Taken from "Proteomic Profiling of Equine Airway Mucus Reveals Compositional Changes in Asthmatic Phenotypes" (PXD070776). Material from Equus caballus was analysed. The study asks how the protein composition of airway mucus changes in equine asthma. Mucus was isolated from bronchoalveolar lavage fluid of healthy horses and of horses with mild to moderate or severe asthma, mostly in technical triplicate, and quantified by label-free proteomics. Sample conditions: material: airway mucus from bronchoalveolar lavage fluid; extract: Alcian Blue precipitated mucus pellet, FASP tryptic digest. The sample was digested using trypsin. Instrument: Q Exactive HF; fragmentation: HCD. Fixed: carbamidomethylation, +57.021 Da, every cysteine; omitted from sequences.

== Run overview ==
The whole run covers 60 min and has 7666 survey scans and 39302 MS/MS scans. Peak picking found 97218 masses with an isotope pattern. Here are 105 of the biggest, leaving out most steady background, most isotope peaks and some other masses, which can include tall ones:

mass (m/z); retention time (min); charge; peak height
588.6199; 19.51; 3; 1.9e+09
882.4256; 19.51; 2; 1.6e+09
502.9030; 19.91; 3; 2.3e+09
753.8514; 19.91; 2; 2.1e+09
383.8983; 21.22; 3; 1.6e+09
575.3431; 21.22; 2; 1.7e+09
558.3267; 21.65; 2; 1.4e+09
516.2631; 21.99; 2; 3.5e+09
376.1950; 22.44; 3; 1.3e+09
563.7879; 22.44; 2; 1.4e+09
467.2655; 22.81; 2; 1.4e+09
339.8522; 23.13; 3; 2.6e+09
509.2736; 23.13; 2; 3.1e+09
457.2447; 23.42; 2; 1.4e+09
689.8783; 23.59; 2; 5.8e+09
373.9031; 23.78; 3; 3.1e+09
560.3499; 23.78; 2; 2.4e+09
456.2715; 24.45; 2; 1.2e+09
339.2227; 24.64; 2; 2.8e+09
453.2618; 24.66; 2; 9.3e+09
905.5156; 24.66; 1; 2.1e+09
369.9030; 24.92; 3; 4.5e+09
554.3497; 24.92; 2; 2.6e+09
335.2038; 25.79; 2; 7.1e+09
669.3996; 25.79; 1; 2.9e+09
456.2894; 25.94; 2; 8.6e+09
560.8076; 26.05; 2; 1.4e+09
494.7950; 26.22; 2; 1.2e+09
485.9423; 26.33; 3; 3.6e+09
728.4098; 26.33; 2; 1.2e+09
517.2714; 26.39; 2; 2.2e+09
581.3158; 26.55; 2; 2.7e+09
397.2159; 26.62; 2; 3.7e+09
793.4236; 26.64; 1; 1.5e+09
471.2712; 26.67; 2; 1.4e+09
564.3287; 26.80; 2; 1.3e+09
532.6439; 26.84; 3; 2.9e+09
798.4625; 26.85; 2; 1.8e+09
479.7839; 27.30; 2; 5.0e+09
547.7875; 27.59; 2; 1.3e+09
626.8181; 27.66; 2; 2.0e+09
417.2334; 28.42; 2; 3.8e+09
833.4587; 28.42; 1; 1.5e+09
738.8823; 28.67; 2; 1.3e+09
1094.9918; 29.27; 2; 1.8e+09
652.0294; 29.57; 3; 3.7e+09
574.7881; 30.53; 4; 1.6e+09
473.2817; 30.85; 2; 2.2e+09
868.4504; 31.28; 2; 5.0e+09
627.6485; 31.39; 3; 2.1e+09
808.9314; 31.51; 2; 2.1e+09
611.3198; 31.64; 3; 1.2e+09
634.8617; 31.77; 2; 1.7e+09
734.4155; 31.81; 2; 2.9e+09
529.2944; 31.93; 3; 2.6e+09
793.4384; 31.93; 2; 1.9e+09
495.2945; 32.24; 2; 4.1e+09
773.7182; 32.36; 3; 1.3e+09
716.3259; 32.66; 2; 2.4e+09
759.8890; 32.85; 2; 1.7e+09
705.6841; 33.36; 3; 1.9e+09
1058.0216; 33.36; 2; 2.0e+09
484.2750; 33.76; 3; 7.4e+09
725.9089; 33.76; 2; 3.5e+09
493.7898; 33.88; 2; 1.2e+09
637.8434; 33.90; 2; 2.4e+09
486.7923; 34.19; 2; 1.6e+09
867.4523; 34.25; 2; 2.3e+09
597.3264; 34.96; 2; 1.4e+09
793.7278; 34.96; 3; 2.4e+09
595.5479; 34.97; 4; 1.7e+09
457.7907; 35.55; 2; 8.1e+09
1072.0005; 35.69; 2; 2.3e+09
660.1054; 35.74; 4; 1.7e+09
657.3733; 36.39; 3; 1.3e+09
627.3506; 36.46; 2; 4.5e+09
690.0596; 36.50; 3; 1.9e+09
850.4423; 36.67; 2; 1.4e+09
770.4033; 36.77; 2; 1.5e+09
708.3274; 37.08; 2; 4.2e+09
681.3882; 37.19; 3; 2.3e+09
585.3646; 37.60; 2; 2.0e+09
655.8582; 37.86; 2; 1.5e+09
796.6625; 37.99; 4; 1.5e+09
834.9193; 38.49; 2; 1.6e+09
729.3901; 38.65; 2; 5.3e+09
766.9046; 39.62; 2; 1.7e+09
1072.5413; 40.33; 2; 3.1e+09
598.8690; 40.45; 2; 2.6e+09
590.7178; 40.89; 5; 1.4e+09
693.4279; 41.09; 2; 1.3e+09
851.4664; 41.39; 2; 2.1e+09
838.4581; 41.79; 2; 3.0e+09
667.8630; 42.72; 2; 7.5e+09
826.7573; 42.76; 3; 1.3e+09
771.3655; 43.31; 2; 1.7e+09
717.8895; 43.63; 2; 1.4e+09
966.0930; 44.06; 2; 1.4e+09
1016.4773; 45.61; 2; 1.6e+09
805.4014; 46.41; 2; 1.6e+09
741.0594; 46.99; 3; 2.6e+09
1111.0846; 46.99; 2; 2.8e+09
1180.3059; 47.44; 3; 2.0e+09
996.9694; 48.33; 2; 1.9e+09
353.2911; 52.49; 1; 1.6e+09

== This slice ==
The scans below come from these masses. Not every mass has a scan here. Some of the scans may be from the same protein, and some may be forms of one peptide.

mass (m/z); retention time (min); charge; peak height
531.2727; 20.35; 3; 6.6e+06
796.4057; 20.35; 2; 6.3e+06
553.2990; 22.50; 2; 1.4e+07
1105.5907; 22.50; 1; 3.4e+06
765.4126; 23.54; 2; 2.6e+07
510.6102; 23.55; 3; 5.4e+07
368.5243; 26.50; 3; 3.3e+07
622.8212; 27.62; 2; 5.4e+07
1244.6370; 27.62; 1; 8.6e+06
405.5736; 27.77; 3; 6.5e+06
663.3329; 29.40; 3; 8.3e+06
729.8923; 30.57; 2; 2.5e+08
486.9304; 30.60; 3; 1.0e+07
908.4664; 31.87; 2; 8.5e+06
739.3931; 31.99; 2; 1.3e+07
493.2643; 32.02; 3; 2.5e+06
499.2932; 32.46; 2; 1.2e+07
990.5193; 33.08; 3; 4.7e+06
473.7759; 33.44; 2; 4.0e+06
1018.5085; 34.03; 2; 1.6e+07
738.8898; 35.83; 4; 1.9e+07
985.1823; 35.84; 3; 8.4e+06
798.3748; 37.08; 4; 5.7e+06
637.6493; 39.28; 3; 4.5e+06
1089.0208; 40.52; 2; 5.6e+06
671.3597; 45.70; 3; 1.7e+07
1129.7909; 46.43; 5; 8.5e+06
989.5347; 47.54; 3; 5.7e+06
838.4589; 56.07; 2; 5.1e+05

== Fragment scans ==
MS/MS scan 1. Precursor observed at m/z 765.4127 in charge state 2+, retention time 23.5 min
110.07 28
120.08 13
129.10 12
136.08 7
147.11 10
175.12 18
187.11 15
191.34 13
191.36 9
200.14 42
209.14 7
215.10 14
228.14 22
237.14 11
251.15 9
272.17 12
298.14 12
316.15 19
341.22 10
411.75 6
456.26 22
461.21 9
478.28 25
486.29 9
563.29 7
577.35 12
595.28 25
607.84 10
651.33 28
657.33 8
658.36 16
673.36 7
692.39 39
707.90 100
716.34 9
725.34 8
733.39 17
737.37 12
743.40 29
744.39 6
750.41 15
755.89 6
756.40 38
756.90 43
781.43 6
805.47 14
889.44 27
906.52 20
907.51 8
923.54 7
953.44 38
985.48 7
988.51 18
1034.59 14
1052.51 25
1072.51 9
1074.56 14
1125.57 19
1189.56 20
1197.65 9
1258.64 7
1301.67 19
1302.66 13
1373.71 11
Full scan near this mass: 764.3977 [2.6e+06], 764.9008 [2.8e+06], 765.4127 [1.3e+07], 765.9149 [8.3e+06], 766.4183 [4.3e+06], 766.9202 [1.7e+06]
Sequence: DVTYQTLPRPSPR 0.99
Source protein: Scavenger receptor cysteine-rich domain-containing protein DMBT1 (dmbt1, A0A650AB33)
Peak labels:
| m/z | ion |
|---|---|
| 136.08 | imm(Y) |
| 175.12 | y1 |
| 187.11 | a2 |
| 215.10 | b2 |
| 272.17 | y2 |
| 298.14 | b3-H2O |
| 316.15 | b3 |
| 411.75 | y7++ |
| 456.26 | y4 |
| 461.21 | b4-H2O |
| 607.84 | y10++ |
| 658.36 | y11++ |
| 692.39 | y6-NH3 |
| 707.90 | y12++ |
| 756.40 | precursor-H2O++ |
| 756.90 | precursor-NH3++ |
| 805.47 | y7-NH3 |
| 906.52 | y8-NH3 |
| 923.54 | y8 |
| 1034.59 | y9-NH3 |
| 1074.56 | b9 |
| 1197.65 | y10-NH3 |
| 1258.64 | b11 |
Another precursor seems to contribute: NLLHVTDTGVGM(ox)TR (2+, m/z 765.40): b2 228.14, b3 341.22, b4 478.28, b5 577.35, y7 737.37, y9 953.44, y10 1052.51, y11 1189.56, y12 1302.66

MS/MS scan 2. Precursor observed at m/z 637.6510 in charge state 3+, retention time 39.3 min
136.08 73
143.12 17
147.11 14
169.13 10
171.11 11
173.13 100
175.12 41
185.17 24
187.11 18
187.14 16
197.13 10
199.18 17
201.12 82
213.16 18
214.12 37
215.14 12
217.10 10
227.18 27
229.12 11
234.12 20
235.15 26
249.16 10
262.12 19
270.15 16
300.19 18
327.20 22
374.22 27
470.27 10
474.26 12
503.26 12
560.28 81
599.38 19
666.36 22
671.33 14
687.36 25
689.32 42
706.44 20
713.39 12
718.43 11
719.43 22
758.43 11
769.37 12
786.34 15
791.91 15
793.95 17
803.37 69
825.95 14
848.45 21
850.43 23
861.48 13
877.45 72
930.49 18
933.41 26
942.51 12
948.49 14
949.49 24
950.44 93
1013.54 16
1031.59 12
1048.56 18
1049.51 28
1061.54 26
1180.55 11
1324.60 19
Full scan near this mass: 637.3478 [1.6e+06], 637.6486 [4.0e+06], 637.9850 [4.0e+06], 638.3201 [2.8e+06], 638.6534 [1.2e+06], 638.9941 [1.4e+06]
Sequence: SLVSTVGSMVFNEGEAQR 0.99
Source protein: Ribosome-binding protein 1 (RRBP1, F7D6P8)
Peak labels:
| m/z | ion |
|---|---|
| 173.13 | a2 |
| 175.12 | y1 |
| 185.17 | int(LV-CO) |
| 187.11 | int(VS) |
| 201.12 | b2 |
| 213.16 | int(LV) |
| 234.12 | int(FN-CO) |
| 262.12 | int(FN) |
| 300.19 | b3 |
| 374.22 | y3 |
| 470.27 | b5-H2O |
| 503.26 | y4 |
| 560.28 | y5 |
| 689.32 | y6 |
| 713.39 | b8-H2O |
| 786.34 | y7-NH3 |
| 803.37 | y7 |
| 933.41 | y8-NH3 |
| 950.44 | y8 |
| 1049.51 | y9 |
| 1180.55 | y10 |
| 1324.60 | y12 |

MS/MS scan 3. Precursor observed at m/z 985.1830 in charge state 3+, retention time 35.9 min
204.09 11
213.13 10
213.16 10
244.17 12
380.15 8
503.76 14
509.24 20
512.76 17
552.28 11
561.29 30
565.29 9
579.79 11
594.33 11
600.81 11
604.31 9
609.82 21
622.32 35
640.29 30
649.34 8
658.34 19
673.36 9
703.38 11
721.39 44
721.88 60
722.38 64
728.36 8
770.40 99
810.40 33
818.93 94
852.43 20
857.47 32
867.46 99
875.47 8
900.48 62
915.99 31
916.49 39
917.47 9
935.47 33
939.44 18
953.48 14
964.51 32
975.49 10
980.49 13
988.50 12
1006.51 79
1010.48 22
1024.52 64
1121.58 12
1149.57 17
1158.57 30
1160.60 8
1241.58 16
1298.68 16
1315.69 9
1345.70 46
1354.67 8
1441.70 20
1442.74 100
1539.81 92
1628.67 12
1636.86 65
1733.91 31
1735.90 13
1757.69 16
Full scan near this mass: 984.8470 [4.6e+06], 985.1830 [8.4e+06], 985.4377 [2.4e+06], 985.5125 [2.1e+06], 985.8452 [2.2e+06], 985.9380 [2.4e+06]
Sequence: EELHLVMTAPPPPPPPVYEPVSYHVR picked at isotope +2 0.99
Source protein: Ezrin (EZR, F7BPT4)
Peak labels:
| m/z | ion |
|---|---|
| 213.16 | int(LV) |
| 503.76 | b9-H2O++ |
| 509.24 | b4 |
| 512.76 | b9++ |
| 552.28 | b10-H2O++ |
| 561.29 | b10++ |
| 594.33 | a5 |
| 600.81 | b11-H2O++ |
| 604.31 | b5-H2O |
| 609.82 | b11++ |
| 622.32 | b5 |
| 649.34 | b12-H2O++ |
| 658.34 | b12++ |
| 673.36 | y11++ |
| 703.38 | b6-H2O |
| 721.39 | b6 |
| 721.88 | y12++ |
| 722.38 | y12++ isotope |
| 770.40 | y13++ |
| 818.93 | y14++ |
| 852.43 | b7 |
| 857.47 | y7 |
| 867.46 | y15++ |
| 915.99 | y16++ |
| 916.49 | y16++ isotope |
| 935.47 | b8-H2O |
| 953.48 | b8 |
| 964.51 | y17++ |
| 1006.51 | b9-H2O |
| 1024.52 | b9 |
| 1121.58 | b10 |
| 1149.57 | y9 |
| 1315.69 | b12 |
| 1345.70 | y11 |
| 1442.74 | y12 |
| 1539.81 | y13 |
| 1636.86 | y14 |
| 1733.91 | y15 |

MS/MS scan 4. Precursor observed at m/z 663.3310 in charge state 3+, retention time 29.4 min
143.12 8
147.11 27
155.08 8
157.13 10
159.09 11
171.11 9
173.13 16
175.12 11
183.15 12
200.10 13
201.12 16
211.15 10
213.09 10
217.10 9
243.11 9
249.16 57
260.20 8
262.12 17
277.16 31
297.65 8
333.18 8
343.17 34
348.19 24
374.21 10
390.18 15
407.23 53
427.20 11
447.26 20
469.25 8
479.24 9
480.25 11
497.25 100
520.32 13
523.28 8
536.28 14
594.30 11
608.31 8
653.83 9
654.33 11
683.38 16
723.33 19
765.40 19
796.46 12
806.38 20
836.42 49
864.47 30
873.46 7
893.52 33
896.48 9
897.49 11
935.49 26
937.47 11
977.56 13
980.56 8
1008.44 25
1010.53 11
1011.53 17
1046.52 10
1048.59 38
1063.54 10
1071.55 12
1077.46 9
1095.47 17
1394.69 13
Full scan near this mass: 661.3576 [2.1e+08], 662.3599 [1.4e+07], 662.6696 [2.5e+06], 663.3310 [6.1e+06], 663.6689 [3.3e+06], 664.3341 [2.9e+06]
Sequence: RGEPGPPDSDSPLYLPYK 0.99
Source protein: Ribosome-binding protein 1 (RRBP1, F7D6P8)
Peak labels:
| m/z | ion |
|---|---|
| 147.11 | y1 |
| 297.65 | b6++ |
| 343.17 | b3 |
| 374.21 | int(PLY) |
| 407.23 | y3 |
| 447.26 | y7++ |
| 469.25 | a5 |
| 479.24 | b5-H2O |
| 497.25 | b5 |
| 520.32 | y4 |
| 594.30 | b6 |
| 683.38 | y5 |
| 796.46 | y6 |
| 806.38 | b8 |
| 893.52 | y7 |
| 980.56 | y8 |
| 1008.44 | b10 |
| 1077.46 | b11-H2O |
| 1095.47 | b11 |
| 1394.69 | y12 |

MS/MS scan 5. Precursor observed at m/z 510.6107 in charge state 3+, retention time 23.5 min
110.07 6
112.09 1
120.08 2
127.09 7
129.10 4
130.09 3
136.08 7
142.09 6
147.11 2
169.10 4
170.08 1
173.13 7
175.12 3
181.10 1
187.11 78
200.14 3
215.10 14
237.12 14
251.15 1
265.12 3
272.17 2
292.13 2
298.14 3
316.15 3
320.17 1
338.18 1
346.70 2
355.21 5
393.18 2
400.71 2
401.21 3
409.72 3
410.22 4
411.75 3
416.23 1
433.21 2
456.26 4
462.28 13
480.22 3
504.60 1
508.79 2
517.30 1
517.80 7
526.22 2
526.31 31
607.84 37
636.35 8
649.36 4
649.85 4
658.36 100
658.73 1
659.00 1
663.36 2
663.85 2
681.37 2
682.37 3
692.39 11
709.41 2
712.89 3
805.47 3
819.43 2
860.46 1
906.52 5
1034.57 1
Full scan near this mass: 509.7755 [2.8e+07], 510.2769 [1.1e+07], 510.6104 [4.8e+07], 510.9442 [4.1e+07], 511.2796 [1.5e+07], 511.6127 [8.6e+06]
Same neutral mass as scan 1, at another charge and at about the same time. Recurring here: scan 1's b2, b3, y1, y2, y4, y7++, y10++ and y11++.
Sequence: DVTYQTLPRPSPR 0.99
Source protein: Scavenger receptor cysteine-rich domain-containing protein DMBT1 (dmbt1, A0A650AB33)
Peak labels:
| m/z | ion |
|---|---|
| 112.09 | imm(R-NH3) |
| 136.08 | imm(Y) |
| 175.12 | y1 |
| 187.11 | a2 |
| 215.10 | b2 |
| 237.12 | int(TY-CO) |
| 265.12 | int(TY) |
| 272.17 | y2 |
| 292.13 | int(YQ) |
| 298.14 | b3-H2O |
| 316.15 | b3 |
| 346.70 | y6-NH3++ |
| 355.21 | y6++ |
| 393.18 | int(TYQ) |
| 411.75 | y7++ |
| 456.26 | y4 |
| 462.28 | y8++ |
| 504.60 | precursor-H2O+++ |
| 517.30 | y9-H2O++ |
| 517.80 | y9-NH3++ |
| 526.31 | y9++ |
| 607.84 | y10++ |
| 649.36 | y11-H2O++ |
| 649.85 | y11-NH3++ |
| 658.36 | y11++ |
| 692.39 | y6-NH3 |
| 709.41 | y6 |
| 805.47 | y7-NH3 |
| 906.52 | y8-NH3 |

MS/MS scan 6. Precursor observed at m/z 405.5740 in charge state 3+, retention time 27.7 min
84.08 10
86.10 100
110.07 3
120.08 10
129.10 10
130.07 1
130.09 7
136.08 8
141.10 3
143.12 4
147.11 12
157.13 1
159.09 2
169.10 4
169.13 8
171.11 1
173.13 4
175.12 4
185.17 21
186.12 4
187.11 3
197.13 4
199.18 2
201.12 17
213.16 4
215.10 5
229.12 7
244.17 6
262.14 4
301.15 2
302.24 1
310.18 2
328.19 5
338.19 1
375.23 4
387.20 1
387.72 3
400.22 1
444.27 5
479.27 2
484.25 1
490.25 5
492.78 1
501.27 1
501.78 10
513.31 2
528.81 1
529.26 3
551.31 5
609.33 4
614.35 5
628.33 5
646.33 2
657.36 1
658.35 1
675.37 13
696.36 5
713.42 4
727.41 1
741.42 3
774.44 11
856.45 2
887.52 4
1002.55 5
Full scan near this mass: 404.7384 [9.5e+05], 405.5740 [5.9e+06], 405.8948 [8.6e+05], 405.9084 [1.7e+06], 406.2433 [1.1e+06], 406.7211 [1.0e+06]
Sequence: IVDVIVGKDEK 0.90; alternatively IVDIVVGKDEK 0.05
Two adjacent residues could be the other way round.
Source protein: MSL complex subunit 3 (MSL3, F6XNM9)
Peak labels for the leading candidate:
| m/z | ion |
|---|---|
| 84.08 | imm(K-NH3) |
| 86.10 | imm(L/I) |
| 129.10 | y1-H2O |
| 130.07 | y2-NH3++ |
| 130.09 | y1-NH3 |
| 147.11 | y1 |
| 185.17 | a2 |
| 186.12 | int(GK) |
| 187.11 | int(VD-CO) |
| 213.16 | b2 |
| 215.10 | int(VD) |
| 301.15 | int(GKD) |
| 310.18 | b3-H2O |
| 328.19 | b3 |
| 338.19 | y6++ |
| 400.22 | int(VGKD) |
| 444.27 | y8++ |
| 492.78 | y9-H2O++ |
| 501.27 | y4-H2O |
| 501.78 | y9++ |
| 551.31 | y10++ |
| 657.36 | y6-H2O |
| 675.37 | y6 |
| 887.52 | y8 |
| 1002.55 | y9 |

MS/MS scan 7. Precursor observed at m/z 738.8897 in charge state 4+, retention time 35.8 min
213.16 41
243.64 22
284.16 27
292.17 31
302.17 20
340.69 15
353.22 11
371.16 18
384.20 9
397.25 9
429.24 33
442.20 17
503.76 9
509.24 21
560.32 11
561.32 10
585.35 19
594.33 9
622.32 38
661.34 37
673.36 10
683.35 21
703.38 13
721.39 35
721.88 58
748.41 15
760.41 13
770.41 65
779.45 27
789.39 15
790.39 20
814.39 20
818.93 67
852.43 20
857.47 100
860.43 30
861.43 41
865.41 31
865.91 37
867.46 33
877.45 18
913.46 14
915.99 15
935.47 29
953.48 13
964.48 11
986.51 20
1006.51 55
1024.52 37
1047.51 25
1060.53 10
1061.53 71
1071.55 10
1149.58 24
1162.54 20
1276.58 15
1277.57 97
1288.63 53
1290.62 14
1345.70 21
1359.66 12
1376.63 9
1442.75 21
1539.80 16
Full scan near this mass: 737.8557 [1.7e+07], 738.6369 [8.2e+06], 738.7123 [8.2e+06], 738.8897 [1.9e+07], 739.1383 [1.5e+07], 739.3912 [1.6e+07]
Sequence: EELHLVMTAPPPPPPPVYEPVSYHVR picked at isotope +1 0.99
Source protein: Ezrin (EZR, F7BPT4)
Peak labels:
| m/z | ion |
|---|---|
| 213.16 | int(LV) |
| 284.16 | int(PVS) |
| 292.17 | int(PPP) |
| 429.24 | y7++ |
| 503.76 | b9-H2O++ |
| 509.24 | b4 |
| 585.35 | int(PPPPPV) |
| 594.33 | a5 |
| 622.32 | b5 |
| 661.34 | y5 |
| 673.36 | y11++ |
| 683.35 | int(PPPVYE) |
| 703.38 | b6-H2O |
| 721.39 | b6 |
| 721.88 | y12++ |
| 760.41 | y6 |
| 770.41 | y13++ |
| 818.93 | y14++ |
| 852.43 | b7 |
| 857.47 | y7 |
| 867.46 | y15++ |
| 915.99 | y16++ |
| 935.47 | b8-H2O |
| 953.48 | b8 |
| 986.51 | y8 |
| 1006.51 | b9-H2O |
| 1024.52 | b9 |
| 1149.58 | y9 |
| 1345.70 | y11 |
| 1442.75 | y12 |
| 1539.80 | y13 |

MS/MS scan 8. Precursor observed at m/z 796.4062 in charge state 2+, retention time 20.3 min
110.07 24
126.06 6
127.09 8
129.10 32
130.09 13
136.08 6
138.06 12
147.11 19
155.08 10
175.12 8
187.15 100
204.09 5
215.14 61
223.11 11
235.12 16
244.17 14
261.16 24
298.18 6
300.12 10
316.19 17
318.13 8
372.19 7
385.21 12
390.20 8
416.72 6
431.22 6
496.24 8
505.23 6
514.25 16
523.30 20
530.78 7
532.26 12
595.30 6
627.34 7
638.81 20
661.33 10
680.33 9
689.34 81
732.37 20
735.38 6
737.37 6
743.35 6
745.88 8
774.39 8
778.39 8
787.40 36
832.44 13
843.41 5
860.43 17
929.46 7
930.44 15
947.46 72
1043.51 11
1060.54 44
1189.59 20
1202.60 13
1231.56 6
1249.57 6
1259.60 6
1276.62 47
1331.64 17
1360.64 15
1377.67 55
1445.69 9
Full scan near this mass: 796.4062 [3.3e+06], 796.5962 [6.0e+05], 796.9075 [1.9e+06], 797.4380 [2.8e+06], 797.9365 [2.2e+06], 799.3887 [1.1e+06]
Sequence: TLTSELSQARDENK 0.99
Source protein: Ezrin (EZR, F7BPT4)
Peak labels:
| m/z | ion |
|---|---|
| 129.10 | y1-H2O |
| 130.09 | y1-NH3 |
| 147.11 | y1 |
| 187.15 | a2 |
| 215.14 | b2 |
| 261.16 | y2 |
| 298.18 | b3-H2O |
| 300.12 | int(TSE-H2O) |
| 316.19 | b3 |
| 318.13 | int(TSE) |
| 372.19 | y3-H2O |
| 385.21 | b4-H2O |
| 390.20 | y3 |
| 431.22 | int(LTSE) |
| 505.23 | y4 |
| 514.25 | b5-H2O |
| 530.78 | y9++ |
| 532.26 | b5 |
| 595.30 | y10++ |
| 627.34 | b6-H2O |
| 638.81 | y11++ |
| 661.33 | y5 |
| 680.33 | y12-H2O++ |
| 689.34 | y12++ |
| 737.37 | y13-NH3++ |
| 745.88 | y13++ |
| 787.40 | precursor-H2O++ |
| 843.41 | b8-NH3 |
| 929.46 | y8-H2O |
| 930.44 | y8-NH3 |
| 947.46 | y8 |
| 1043.51 | y9-NH3 |
| 1060.54 | y9 |
| 1189.59 | y10 |
| 1202.60 | b11 |
| 1259.60 | y11-NH3 |
| 1276.62 | y11 |
| 1331.64 | b12 |
| 1360.64 | y12-NH3 |
| 1377.67 | y12 |
| 1445.69 | b13 |

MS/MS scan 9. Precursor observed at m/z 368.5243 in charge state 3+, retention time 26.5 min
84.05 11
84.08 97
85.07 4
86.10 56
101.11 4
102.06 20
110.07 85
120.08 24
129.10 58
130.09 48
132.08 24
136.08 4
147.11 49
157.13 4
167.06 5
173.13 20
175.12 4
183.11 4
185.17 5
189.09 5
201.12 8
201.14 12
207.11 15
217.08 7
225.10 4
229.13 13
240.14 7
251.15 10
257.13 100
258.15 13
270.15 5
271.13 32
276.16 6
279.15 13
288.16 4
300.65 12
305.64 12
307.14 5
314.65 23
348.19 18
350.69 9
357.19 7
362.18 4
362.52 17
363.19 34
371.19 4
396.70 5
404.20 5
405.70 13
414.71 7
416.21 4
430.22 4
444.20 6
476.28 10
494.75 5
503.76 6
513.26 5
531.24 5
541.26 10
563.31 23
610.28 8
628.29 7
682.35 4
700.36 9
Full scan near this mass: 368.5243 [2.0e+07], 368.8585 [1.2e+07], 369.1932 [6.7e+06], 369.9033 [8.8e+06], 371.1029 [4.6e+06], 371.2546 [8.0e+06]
Sequence: KSEGTPNQNK picked at isotope +1 0.20; alternatively PLMRSDQEK 0.10
The evidence is split between these peptides.
Source protein: Ribosome-binding protein 1 (RRBP1, F7D6P8), if the peptide is right
Peak labels for the leading candidate:
| m/z | ion |
|---|---|
| 84.05 | imm(E-H2O) |
| 84.08 | imm(K-NH3) |
| 101.11 | a1 |
| 102.06 | imm(E) |
| 129.10 | y1-H2O |
| 130.09 | y1-NH3 |
| 147.11 | y1 |
| 300.65 | b6++ |
| 362.18 | precursor-H2O+++ |
| 362.52 | precursor-H2O+++ isotope |

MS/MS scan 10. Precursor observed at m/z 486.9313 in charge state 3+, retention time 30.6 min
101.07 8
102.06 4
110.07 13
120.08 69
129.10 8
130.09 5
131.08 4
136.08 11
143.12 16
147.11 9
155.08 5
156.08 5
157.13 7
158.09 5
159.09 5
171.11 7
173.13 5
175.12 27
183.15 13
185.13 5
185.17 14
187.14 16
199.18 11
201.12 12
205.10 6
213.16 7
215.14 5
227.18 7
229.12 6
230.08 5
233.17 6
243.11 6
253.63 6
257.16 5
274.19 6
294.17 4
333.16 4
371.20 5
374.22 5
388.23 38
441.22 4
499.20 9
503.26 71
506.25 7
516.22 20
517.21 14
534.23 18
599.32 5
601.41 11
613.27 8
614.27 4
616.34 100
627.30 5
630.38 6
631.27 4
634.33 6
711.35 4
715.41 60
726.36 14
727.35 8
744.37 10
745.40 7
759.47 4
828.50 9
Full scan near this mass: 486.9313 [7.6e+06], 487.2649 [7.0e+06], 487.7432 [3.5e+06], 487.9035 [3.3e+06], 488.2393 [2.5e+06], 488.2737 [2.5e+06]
Sequence: FGQGSGPIVLDNVR 0.99
Source protein: Scavenger receptor cysteine-rich domain-containing protein DMBT1 (dmbt1, A0A650AB33)
Peak labels:
| m/z | ion |
|---|---|
| 101.07 | imm(Q) |
| 120.08 | imm(F) |
| 155.08 | int(GP) |
| 158.09 | y1-NH3 |
| 175.12 | y1 |
| 185.17 | int(IV-CO) |
| 201.12 | int(LD-CO) |
| 205.10 | b2 |
| 213.16 | int(IV) |
| 229.12 | int(LD) |
| 230.08 | int(DN) |
| 243.11 | int(GQG) |
| 257.16 | y2-NH3 |
| 274.19 | y2 |
| 333.16 | b3 |
| 371.20 | y3-NH3 |
| 388.23 | y3 |
| 503.26 | y4 |
| 516.22 | b6-H2O |
| 517.21 | b6-NH3 |
| 534.23 | b6 |
| 599.32 | y5-NH3 |
| 613.27 | b7-H2O |
| 614.27 | b7-NH3 |
| 616.34 | y5 |
| 715.41 | y6 |
| 726.36 | b8-H2O |
| 744.37 | b8 |
| 828.50 | y7 |

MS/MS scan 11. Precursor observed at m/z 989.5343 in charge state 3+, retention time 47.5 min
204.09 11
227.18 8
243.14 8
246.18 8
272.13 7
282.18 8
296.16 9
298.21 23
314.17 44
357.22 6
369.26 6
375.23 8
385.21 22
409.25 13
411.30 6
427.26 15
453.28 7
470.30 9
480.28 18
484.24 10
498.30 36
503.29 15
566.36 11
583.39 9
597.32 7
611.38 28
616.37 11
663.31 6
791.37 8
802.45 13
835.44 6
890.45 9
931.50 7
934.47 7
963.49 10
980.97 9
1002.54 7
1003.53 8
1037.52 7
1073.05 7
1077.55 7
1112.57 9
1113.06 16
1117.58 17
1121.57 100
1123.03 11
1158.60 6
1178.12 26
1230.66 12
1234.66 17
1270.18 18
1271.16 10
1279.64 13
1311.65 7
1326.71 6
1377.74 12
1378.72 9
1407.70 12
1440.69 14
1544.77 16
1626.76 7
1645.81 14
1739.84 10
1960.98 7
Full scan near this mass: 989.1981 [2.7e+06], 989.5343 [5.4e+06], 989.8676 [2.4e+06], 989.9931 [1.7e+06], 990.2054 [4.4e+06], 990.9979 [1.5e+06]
Sequence: EALLALLPALSDLTHQNYAEWLQEVK picked at isotope +1 0.99
Source protein: Ribosome-binding protein 1 (RRBP1, F7D6P8)
Peak labels:
| m/z | ion |
|---|---|
| 227.18 | int(LL) |
| 246.18 | y2 |
| 282.18 | int(LPA) |
| 296.16 | b3-H2O |
| 298.21 | int(ALL) |
| 314.17 | b3 |
| 357.22 | y3-H2O |
| 375.23 | y3 |
| 409.25 | b4-H2O |
| 411.30 | int(LLAL) |
| 427.26 | b4 |
| 470.30 | a5 |
| 480.28 | b5-H2O |
| 484.24 | int(PALSD) |
| 498.30 | b5 |
| 503.29 | y4 |
| 583.39 | a6 |
| 611.38 | b6 |
| 616.37 | y5 |
| 802.45 | y6 |
| 931.50 | y7 |
| 980.97 | y16++ |
| 1002.54 | y8 |
| 1003.53 | y8 isotope |
| 1037.52 | y17++ |
| 1073.05 | y18++ |
| 1112.57 | y19-H2O++ |
| 1113.06 | y19-NH3++ |
| 1121.57 | y19++ |
| 1178.12 | y20++ |
| 1234.66 | y21++ |
| 1270.18 | y22++ |
| 1279.64 | y10 |
| 1326.71 | y23++ |
| 1407.70 | y11 |
| 1544.77 | y12 |
| 1645.81 | y13 |
| 1960.98 | y16 |

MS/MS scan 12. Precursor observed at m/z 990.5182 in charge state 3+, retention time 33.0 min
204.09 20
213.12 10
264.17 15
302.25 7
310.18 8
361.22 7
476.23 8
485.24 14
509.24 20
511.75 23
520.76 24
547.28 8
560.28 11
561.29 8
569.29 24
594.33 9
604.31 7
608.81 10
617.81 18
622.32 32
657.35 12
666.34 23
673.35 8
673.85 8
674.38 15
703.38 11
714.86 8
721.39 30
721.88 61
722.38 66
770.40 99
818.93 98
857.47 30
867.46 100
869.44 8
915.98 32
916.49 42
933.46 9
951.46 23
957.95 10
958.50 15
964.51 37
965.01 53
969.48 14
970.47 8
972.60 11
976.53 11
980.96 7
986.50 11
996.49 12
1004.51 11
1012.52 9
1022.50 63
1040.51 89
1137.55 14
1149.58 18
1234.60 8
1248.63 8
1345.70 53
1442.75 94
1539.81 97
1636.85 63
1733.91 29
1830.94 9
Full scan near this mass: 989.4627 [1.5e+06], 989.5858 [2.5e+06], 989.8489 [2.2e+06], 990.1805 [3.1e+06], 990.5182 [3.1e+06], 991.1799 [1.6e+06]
Sequence: EELHLVM(ox)TAPPPPPPPVYEPVSYHVR picked at isotope +2 0.99
Source protein: Ezrin (EZR, F7BPT4)
Peak labels:
| m/z | ion |
|---|---|
| 476.23 | b8-H2O++ |
| 485.24 | b8++ |
| 509.24 | b4 |
| 511.75 | b9-H2O++ |
| 520.76 | b9++ |
| 560.28 | b10-H2O++ |
| 569.29 | b10++ |
| 594.33 | a5 |
| 604.31 | b5-H2O |
| 608.81 | b11-H2O++ |
| 617.81 | b11++ |
| 622.32 | b5 |
| 666.34 | b12++ |
| 673.35 | y11++ |
| 673.85 | y11++ isotope |
| 703.38 | b6-H2O |
| 714.86 | b13++ |
| 721.39 | b6 |
| 721.88 | y12++ |
| 722.38 | y12++ isotope |
| 770.40 | y13++ |
| 818.93 | y14++ |
| 857.47 | y7 |
| 867.46 | y15++ |
| 915.98 | y16++ |
| 916.49 | y16++ isotope |
| 951.46 | b8-H2O |
| 964.51 | y17++ |
| 965.01 | y17++ isotope |
| 969.48 | b8 |
| 986.50 | y8 |
| 1012.52 | a9 |
| 1022.50 | b9-H2O |
| 1040.51 | b9 |
| 1137.55 | b10 |
| 1149.58 | y9 |
| 1234.60 | b11 |
| 1248.63 | y10 |
| 1345.70 | y11 |
| 1442.75 | y12 |
| 1539.81 | y13 |
| 1636.85 | y14 |
| 1733.91 | y15 |

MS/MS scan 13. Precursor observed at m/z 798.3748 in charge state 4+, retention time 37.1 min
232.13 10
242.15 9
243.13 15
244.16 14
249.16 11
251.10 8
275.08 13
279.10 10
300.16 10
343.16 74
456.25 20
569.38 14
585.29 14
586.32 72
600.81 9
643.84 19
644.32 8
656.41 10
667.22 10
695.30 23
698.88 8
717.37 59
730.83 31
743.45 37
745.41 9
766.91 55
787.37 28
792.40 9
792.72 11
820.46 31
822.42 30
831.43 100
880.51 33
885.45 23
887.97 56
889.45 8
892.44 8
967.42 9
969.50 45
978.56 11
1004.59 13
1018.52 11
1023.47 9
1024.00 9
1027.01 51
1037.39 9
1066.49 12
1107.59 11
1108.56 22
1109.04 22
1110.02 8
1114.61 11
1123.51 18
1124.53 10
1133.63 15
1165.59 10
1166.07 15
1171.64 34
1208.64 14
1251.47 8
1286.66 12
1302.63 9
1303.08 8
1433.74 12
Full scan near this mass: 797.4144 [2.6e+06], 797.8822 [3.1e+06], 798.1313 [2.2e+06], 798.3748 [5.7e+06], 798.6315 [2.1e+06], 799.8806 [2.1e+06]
Sequence: DVQLEGGCN(deam)YDYIEVFDGPHHSSPLIAR picked at isotope +1 0.80; alternatively DVQLEGGCNYDYIEVFDGPHHSSPLIAR picked at isotope +2 0.10
The 1 Da shift has two readings: isotope or deamidation.
Source protein: Scavenger receptor cysteine-rich domain-containing protein DMBT1 (dmbt1, A0A650AB33)
Peak labels for the leading candidate:
| m/z | ion |
|---|---|
| 242.15 | int(QL) |
| 243.13 | int(LE) |
| 275.08 | int(GGC) |
| 279.10 | int(N(deam)Y) |
| 300.16 | int(LEG) |
| 343.16 | b3 |
| 456.25 | b4 |
| 569.38 | y5 |
| 585.29 | b5 |
| 586.32 | y11++ |
| 643.84 | y12++ |
| 656.41 | y6 |
| 717.37 | y13++ |
| 743.45 | y7 |
| 766.91 | y14++ |
| 822.42 | y15-H2O++ |
| 831.43 | y15++ |
| 880.51 | y8 |
| 887.97 | y16++ |
| 969.50 | y17++ |
| 1027.01 | y18++ |
| 1108.56 | y19++ |
| 1114.61 | y10 |
| 1166.07 | y20++ |
| 1171.64 | y11 |
| 1286.66 | y12 |
| 1433.74 | y13 |

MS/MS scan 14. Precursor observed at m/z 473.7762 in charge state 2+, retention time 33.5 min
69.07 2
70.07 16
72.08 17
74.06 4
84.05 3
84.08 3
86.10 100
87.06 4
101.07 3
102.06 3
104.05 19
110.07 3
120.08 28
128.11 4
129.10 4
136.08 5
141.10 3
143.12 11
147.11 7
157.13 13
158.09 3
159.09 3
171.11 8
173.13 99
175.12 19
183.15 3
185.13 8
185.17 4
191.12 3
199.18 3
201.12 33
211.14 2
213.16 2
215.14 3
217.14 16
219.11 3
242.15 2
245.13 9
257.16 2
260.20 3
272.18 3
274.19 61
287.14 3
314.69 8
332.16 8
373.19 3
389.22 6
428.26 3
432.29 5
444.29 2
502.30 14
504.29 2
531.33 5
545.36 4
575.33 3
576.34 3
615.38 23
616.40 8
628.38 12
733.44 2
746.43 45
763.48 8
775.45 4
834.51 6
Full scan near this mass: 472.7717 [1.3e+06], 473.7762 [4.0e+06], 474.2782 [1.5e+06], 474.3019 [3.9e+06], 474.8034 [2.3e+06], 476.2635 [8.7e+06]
Sequence: SIMLIDVR 0.99
Source protein: Sulfurtransferase (TSTD3, F6XRG6)
Peak labels:
| m/z | ion |
|---|---|
| 72.08 | imm(V) |
| 86.10 | imm(L/I) |
| 104.05 | imm(M) |
| 158.09 | y1-NH3 |
| 173.13 | a2 |
| 175.12 | y1 |
| 201.12 | b2 |
| 217.14 | int(IM-CO) |
| 245.13 | int(IM) |
| 257.16 | y2-NH3 |
| 274.19 | y2 |
| 332.16 | b3 |
| 389.22 | y3 |
| 502.30 | y4 |
| 615.38 | y5 |
| 746.43 | y6 |

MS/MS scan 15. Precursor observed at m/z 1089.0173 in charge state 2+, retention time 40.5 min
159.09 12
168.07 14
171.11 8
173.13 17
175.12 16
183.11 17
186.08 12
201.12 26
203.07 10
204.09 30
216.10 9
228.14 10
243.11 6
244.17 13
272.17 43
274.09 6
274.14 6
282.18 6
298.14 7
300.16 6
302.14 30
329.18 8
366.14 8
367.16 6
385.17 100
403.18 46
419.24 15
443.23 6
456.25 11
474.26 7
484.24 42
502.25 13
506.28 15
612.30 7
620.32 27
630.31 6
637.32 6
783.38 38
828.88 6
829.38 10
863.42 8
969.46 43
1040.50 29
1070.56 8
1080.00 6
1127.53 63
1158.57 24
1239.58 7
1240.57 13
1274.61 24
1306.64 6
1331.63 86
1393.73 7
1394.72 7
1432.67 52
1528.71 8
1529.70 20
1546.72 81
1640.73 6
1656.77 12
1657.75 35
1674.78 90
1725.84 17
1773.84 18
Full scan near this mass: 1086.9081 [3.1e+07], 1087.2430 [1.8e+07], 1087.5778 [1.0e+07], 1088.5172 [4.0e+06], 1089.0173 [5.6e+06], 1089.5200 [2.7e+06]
Sequence: SDVTVQNTGFSAWYNSFPR picked at isotope +1 0.99
Source protein: Scavenger receptor cysteine-rich domain-containing protein DMBT1 (dmbt1, A0A650AB33)
Peak labels:
| m/z | ion |
|---|---|
| 159.09 | imm(W) |
| 173.13 | int(VT-CO) |
| 175.12 | y1 |
| 183.11 | int(VT-H2O) |
| 201.12 | int(VT) |
| 203.07 | b2 |
| 216.10 | int(NT) |
| 228.14 | int(VQ) |
| 243.11 | int(QN) |
| 272.17 | y2 |
| 274.14 | a3 |
| 302.14 | b3 |
| 329.18 | int(TVQ) |
| 385.17 | b4-H2O |
| 403.18 | b4 |
| 419.24 | y3 |
| 443.23 | int(TVQN) |
| 474.26 | a5 |
| 484.24 | b5-H2O |
| 502.25 | b5 |
| 506.28 | y4 |
| 612.30 | b6-H2O |
| 620.32 | y5 |
| 630.31 | b6 |
| 783.38 | y6 |
| 828.88 | y14-H2O++ |
| 829.38 | y14-NH3++ |
| 969.46 | y7 |
| 1040.50 | y8 |
| 1080.00 | precursor-NH3++ |
| 1127.53 | y9 |
| 1274.61 | y10 |
| 1331.63 | y11 |
| 1432.67 | y12 |
| 1528.71 | y13-H2O |
| 1529.70 | y13-NH3 |
| 1546.72 | y13 |
| 1656.77 | y14-H2O |
| 1657.75 | y14-NH3 |
| 1674.78 | y14 |
| 1773.84 | y15 |

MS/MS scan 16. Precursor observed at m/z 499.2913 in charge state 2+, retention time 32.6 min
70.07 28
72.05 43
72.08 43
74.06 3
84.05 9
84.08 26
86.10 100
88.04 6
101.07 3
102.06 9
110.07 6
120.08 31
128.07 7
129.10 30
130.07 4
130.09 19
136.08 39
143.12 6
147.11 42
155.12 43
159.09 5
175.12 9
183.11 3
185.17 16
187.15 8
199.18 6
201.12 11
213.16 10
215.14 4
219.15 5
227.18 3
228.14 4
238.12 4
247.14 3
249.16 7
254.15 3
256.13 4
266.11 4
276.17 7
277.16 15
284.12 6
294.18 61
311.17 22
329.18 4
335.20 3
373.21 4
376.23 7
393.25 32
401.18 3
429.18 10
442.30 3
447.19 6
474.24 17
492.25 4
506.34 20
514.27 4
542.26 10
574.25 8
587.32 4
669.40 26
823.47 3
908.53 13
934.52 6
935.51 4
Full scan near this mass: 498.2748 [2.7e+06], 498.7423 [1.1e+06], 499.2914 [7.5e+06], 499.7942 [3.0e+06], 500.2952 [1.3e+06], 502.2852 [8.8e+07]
Sequence: TGGLYIFVK 0.70; alternatively TGGLYIVFK 0.25
Two adjacent residues could be the other way round.
Source protein: Synaptotagmin-like protein 5 (SYTL5, A0A9L0TMB1), if the peptide is right
Peak labels for the leading candidate:
| m/z | ion |
|---|---|
| 72.08 | imm(V) |
| 74.06 | a1 |
| 84.08 | imm(K-NH3) |
| 86.10 | imm(L/I) |
| 120.08 | imm(F) |
| 129.10 | y1-H2O |
| 130.09 | y1-NH3 |
| 136.08 | imm(Y) |
| 147.11 | y1 |
| 219.15 | int(FV-CO) |
| 228.14 | int(GGL) |
| 247.14 | int(FV) |
| 249.16 | int(LY-CO) |
| 277.16 | int(LY) |
| 311.17 | b4-H2O |
| 329.18 | b4 |
| 335.20 | y5++ |
| 376.23 | y3-NH3 |
| 393.25 | y3 |
| 474.24 | b5-H2O |
| 492.25 | b5 |
| 506.34 | y4 |
| 587.32 | b6-H2O |
| 669.40 | y5 |

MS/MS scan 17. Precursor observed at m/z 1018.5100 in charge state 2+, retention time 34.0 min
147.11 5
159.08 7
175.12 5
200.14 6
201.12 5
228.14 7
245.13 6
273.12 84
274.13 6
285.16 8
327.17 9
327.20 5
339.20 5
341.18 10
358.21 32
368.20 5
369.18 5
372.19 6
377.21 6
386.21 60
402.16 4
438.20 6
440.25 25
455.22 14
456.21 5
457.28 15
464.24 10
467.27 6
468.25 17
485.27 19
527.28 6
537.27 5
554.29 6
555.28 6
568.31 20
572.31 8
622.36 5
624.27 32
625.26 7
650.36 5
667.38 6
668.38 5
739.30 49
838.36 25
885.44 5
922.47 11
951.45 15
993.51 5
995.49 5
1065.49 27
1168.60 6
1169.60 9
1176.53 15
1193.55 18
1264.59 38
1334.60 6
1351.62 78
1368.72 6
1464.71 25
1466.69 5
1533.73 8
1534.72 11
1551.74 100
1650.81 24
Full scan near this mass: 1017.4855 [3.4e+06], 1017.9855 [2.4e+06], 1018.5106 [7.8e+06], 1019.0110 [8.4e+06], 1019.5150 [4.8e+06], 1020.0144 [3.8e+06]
Sequence: TGNLVSLSAQNLVDCSTEK 0.99
Source protein: Cathepsin S (CTSS, F6VUW2)
Peak labels:
| m/z | ion |
|---|---|
| 147.11 | y1 |
| 159.08 | b2 |
| 200.14 | int(NL-CO) |
| 201.12 | int(SL) |
| 228.14 | int(NL) |
| 245.13 | a3 |
| 273.12 | b3 |
| 285.16 | int(GNL) |
| 327.20 | int(NLV) |
| 358.21 | a4 |
| 368.20 | b4-H2O |
| 369.18 | b4-NH3 |
| 377.21 | y3 |
| 386.21 | b4 |
| 457.28 | a5 |
| 464.24 | y4 |
| 467.27 | b5-H2O |
| 468.25 | b5-NH3 |
| 485.27 | b5 |
| 554.29 | b6-H2O |
| 555.28 | b6-NH3 |
| 572.31 | b6 |
| 624.27 | y5 |
| 667.38 | b7-H2O |
| 739.30 | y6 |
| 838.36 | y7 |
| 951.45 | y8 |
| 1065.49 | y9 |
| 1176.53 | y10-NH3 |
| 1193.55 | y10 |
| 1264.59 | y11 |
| 1334.60 | y12-NH3 |
| 1351.62 | y12 |
| 1464.71 | y13 |
| 1533.73 | y14-H2O |
| 1534.72 | y14-NH3 |
| 1551.74 | y14 |
| 1650.81 | y15 |

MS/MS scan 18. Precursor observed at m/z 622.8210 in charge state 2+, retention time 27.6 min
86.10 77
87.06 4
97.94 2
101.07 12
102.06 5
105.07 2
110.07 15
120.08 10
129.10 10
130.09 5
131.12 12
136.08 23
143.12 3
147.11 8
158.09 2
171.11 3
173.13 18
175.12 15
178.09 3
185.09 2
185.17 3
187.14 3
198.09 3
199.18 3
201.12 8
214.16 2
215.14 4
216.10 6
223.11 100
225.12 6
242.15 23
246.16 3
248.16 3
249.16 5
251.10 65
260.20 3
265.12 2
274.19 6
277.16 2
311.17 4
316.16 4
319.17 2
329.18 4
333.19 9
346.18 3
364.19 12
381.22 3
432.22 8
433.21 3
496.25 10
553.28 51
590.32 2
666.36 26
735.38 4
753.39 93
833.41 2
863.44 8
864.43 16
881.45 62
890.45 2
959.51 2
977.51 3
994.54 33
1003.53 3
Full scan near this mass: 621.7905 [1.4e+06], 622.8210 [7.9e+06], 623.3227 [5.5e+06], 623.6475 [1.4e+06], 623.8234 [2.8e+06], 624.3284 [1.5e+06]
Sequence: SYLQSLGYSAR 0.99
Source protein: Scavenger receptor cysteine-rich domain-containing protein DMBT1 (dmbt1, A0A650AB33)
Peak labels:
| m/z | ion |
|---|---|
| 86.10 | imm(L/I) |
| 101.07 | imm(Q) |
| 136.08 | imm(Y) |
| 143.12 | int(LG-CO) |
| 158.09 | y1-NH3 |
| 171.11 | int(LG) |
| 173.13 | int(SL-CO) |
| 175.12 | y1 |
| 198.09 | int(QS-H2O) |
| 201.12 | int(SL) |
| 214.16 | int(LQ-CO) |
| 216.10 | int(QS) |
| 223.11 | a2 |
| 242.15 | int(LQ) |
| 246.16 | y2 |
| 249.16 | int(YL-CO) |
| 251.10 | b2 |
| 277.16 | int(YL) |
| 311.17 | int(LQS-H2O) |
| 316.16 | y3-NH3 |
| 329.18 | int(LQS) |
| 333.19 | y3 |
| 346.18 | b3-H2O |
| 364.19 | b3 |
| 432.22 | y8-H2O++ |
| 496.25 | y4 |
| 553.28 | y5 |
| 666.36 | y6 |
| 735.38 | y7-H2O |
| 753.39 | y7 |
| 863.44 | y8-H2O |
| 864.43 | y8-NH3 |
| 881.45 | y8 |
| 977.51 | y9-NH3 |
| 994.54 | y9 |

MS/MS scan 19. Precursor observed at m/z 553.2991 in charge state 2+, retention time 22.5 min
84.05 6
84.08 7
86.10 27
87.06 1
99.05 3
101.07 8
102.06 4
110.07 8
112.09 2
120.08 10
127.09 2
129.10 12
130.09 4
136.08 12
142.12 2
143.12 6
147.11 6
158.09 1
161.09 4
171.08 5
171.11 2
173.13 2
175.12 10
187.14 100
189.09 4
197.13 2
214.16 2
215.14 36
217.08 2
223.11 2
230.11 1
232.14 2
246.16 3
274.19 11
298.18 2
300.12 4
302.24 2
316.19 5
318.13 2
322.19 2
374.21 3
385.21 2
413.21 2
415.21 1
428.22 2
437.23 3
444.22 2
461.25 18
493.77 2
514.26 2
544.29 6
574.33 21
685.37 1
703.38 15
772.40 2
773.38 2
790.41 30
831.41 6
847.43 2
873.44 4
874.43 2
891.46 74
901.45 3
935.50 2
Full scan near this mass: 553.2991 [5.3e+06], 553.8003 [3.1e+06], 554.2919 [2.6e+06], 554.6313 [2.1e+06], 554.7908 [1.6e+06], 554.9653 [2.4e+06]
Against scan 8, the neutral mass is about 486.21 Da lighter. Recurring here: scan 8's b2 and b3. Moved by the same mass: scan 8's y5 to 175.12 (y1 here), y8 to 461.25 (y4 here), y9 to 574.33 (y5 here), y10 to 703.38 (y6 here), y11 to 790.41 (y7 here).
Sequence: TLTSELSQAR 0.99
Source protein: Ezrin (EZR, F7BPT4)
Peak labels:
| m/z | ion |
|---|---|
| 84.05 | imm(E-H2O) |
| 86.10 | imm(L/I) |
| 101.07 | imm(Q) |
| 102.06 | imm(E) |
| 112.09 | imm(R-NH3) |
| 158.09 | y1-NH3 |
| 161.09 | int(TS-CO) |
| 171.08 | int(TS-H2O) |
| 175.12 | y1 |
| 187.14 | a2 |
| 189.09 | int(TS) |
| 197.13 | b2-H2O |
| 215.14 | b2 |
| 217.08 | int(SE) |
| 246.16 | y2 |
| 298.18 | b3-H2O |
| 300.12 | int(TSE-H2O) |
| 316.19 | b3 |
| 318.13 | int(TSE) |
| 374.21 | y3 |
| 385.21 | b4-H2O |
| 437.23 | y8-H2O++ |
| 444.22 | y4-NH3 |
| 461.25 | y4 |
| 493.77 | y9-H2O++ |
| 514.26 | b5-H2O |
| 544.29 | precursor-H2O++ |
| 574.33 | y5 |
| 685.37 | y6-H2O |
| 703.38 | y6 |
| 772.40 | y7-H2O |
| 773.38 | y7-NH3 |
| 790.41 | y7 |
| 873.44 | y8-H2O |
| 874.43 | y8-NH3 |
| 891.46 | y8 |

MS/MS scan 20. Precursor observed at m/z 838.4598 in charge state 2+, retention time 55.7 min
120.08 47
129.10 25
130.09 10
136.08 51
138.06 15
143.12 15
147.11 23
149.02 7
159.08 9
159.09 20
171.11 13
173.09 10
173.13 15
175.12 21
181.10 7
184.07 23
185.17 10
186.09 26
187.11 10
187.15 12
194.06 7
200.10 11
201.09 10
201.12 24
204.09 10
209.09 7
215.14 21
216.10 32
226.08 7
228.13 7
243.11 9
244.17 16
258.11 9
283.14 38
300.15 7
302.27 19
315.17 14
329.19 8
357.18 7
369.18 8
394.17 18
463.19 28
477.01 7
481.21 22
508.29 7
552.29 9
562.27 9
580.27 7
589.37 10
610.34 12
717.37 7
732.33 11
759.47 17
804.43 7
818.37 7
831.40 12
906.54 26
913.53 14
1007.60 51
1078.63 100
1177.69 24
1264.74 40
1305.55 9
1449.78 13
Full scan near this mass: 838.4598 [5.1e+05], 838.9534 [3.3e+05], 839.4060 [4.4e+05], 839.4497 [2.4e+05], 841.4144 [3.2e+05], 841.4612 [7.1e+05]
Sequence: EPGQSVATFAVTSLLR 0.75
Peak labels:
| m/z | ion |
|---|---|
| 120.08 | imm(F) |
| 175.12 | y1 |
| 209.09 | b2-H2O |
| 283.14 | int(PGQ) |
| 315.17 | int(QSV) |
| 394.17 | b4-H2O |
| 481.21 | b5-H2O |
| 580.27 | b6-H2O |
| 589.37 | y5 |
| 759.47 | y7 |
| 906.54 | y8 |
| 1007.60 | y9 |
| 1078.63 | y10 |
| 1177.69 | y11 |
| 1264.74 | y12 |

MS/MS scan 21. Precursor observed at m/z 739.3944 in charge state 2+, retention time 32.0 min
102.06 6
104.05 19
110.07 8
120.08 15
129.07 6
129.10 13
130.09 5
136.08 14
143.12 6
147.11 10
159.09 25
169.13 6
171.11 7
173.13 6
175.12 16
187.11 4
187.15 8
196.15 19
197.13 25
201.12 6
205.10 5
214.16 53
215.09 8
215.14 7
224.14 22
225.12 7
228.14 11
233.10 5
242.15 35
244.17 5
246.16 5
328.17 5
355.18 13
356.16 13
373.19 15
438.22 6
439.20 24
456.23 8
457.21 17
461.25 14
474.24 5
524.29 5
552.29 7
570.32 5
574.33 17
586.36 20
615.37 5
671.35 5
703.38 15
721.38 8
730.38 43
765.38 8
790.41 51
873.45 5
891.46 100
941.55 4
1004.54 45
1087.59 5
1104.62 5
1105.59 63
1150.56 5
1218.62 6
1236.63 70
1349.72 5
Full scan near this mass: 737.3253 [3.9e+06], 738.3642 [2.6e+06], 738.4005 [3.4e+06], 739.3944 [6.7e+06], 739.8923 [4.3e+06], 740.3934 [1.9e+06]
Compared with scan 19, the neutral mass is about 372.19 Da heavier. Recurring here: that scan's y1, y2, y4, y5, y6, y7 and y8.
Sequence: QLMTLTSELSQAR 0.99
Source protein: Ezrin (EZR, F7BPT4)
Peak labels:
| m/z | ion |
|---|---|
| 102.06 | imm(E) |
| 104.05 | imm(M) |
| 173.13 | int(LS-CO) |
| 175.12 | y1 |
| 187.15 | int(TL-CO) |
| 197.13 | int(TL-H2O) |
| 201.12 | int(LS) |
| 205.10 | int(MT-CO) |
| 214.16 | a2 |
| 215.09 | int(MT-H2O) |
| 215.14 | int(TL) |
| 224.14 | b2-H2O |
| 225.12 | b2-NH3 |
| 233.10 | int(MT) |
| 242.15 | b2 |
| 246.16 | y2 |
| 355.18 | b3-H2O |
| 356.16 | b3-NH3 |
| 373.19 | b3 |
| 456.23 | b4-H2O |
| 457.21 | b4-NH3 |
| 461.25 | y4 |
| 474.24 | b4 |
| 574.33 | y5 |
| 671.35 | b6-NH3 |
| 703.38 | y6 |
| 730.38 | precursor-H2O++ |
| 790.41 | y7 |
| 873.45 | y8-H2O |
| 891.46 | y8 |
| 1004.54 | y9 |
| 1087.59 | y10-H2O |
| 1105.59 | y10 |
| 1218.62 | y11-H2O |
| 1236.63 | y11 |
| 1349.72 | y12 |

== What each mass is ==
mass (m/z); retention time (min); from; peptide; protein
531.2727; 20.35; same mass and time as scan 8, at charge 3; TLTSELSQARDENK; EZR
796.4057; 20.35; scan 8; TLTSELSQARDENK; EZR
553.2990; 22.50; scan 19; TLTSELSQAR; EZR
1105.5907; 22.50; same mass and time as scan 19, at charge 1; TLTSELSQAR; EZR
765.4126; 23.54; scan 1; DVTYQTLPRPSPR; dmbt1
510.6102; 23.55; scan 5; DVTYQTLPRPSPR; dmbt1
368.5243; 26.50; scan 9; KSEGTPNQNK picked at isotope +1 (only a guess); RRBP1, if the peptide is right
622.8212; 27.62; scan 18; SYLQSLGYSAR; dmbt1
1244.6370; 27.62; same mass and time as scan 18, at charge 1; SYLQSLGYSAR; dmbt1
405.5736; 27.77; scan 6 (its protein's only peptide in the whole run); IVDVIVGKDEK; MSL3 (rests on one peptide)
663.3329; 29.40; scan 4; RGEPGPPDSDSPLYLPYK; RRBP1
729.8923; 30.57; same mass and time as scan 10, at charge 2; FGQGSGPIVLDNVR; dmbt1
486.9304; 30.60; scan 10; FGQGSGPIVLDNVR; dmbt1
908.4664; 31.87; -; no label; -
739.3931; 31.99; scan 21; QLMTLTSELSQAR; EZR
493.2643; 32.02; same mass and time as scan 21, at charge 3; QLMTLTSELSQAR; EZR
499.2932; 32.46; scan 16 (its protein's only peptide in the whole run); TGGLYIFVK (uncertain); SYTL5, if the peptide is right (rests on one peptide)
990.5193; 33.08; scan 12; EELHLVM(ox)TAPPPPPPPVYEPVSYHVR picked at isotope +2; EZR
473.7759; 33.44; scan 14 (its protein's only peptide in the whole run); SIMLIDVR; TSTD3 (rests on one peptide)
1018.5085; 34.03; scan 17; TGNLVSLSAQNLVDCSTEK; CTSS
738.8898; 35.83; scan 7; EELHLVMTAPPPPPPPVYEPVSYHVR picked at isotope +1; EZR
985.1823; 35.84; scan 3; EELHLVMTAPPPPPPPVYEPVSYHVR picked at isotope +2; EZR
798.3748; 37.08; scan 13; DVQLEGGCN(deam)YDYIEVFDGPHHSSPLIAR picked at isotope +1 (uncertain); dmbt1
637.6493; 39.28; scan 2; SLVSTVGSMVFNEGEAQR; RRBP1
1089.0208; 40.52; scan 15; SDVTVQNTGFSAWYNSFPR picked at isotope +1; dmbt1
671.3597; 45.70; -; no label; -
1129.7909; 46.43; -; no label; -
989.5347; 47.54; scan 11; EALLALLPALSDLTHQNYAEWLQEVK picked at isotope +1; RRBP1
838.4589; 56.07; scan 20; EPGQSVATFAVTSLLR (uncertain); -

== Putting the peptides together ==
- Scans 1, 5, 10, 13, 15 and 18: 5 peptides of Scavenger receptor cysteine-rich domain-containing protein DMBT1 (dmbt1, A0A650AB33). These scans cover residues 234-247, 725-743, 916-943, 1003-1013 and 1183-1195 of its 1324 residues.
- Scans 2, 4 and 11: 3 peptides of Ribosome-binding protein 1 (RRBP1, F7D6P8). These scans cover residues 655-690 and 1086-1111 of its 1511 residues. Scan 9 may belong here too.
- Scans 3, 7, 8, 12, 19 and 21: 4 peptides of Ezrin (EZR, F7BPT4). These scans cover residues 539-564 and 608-624 of its 664 residues.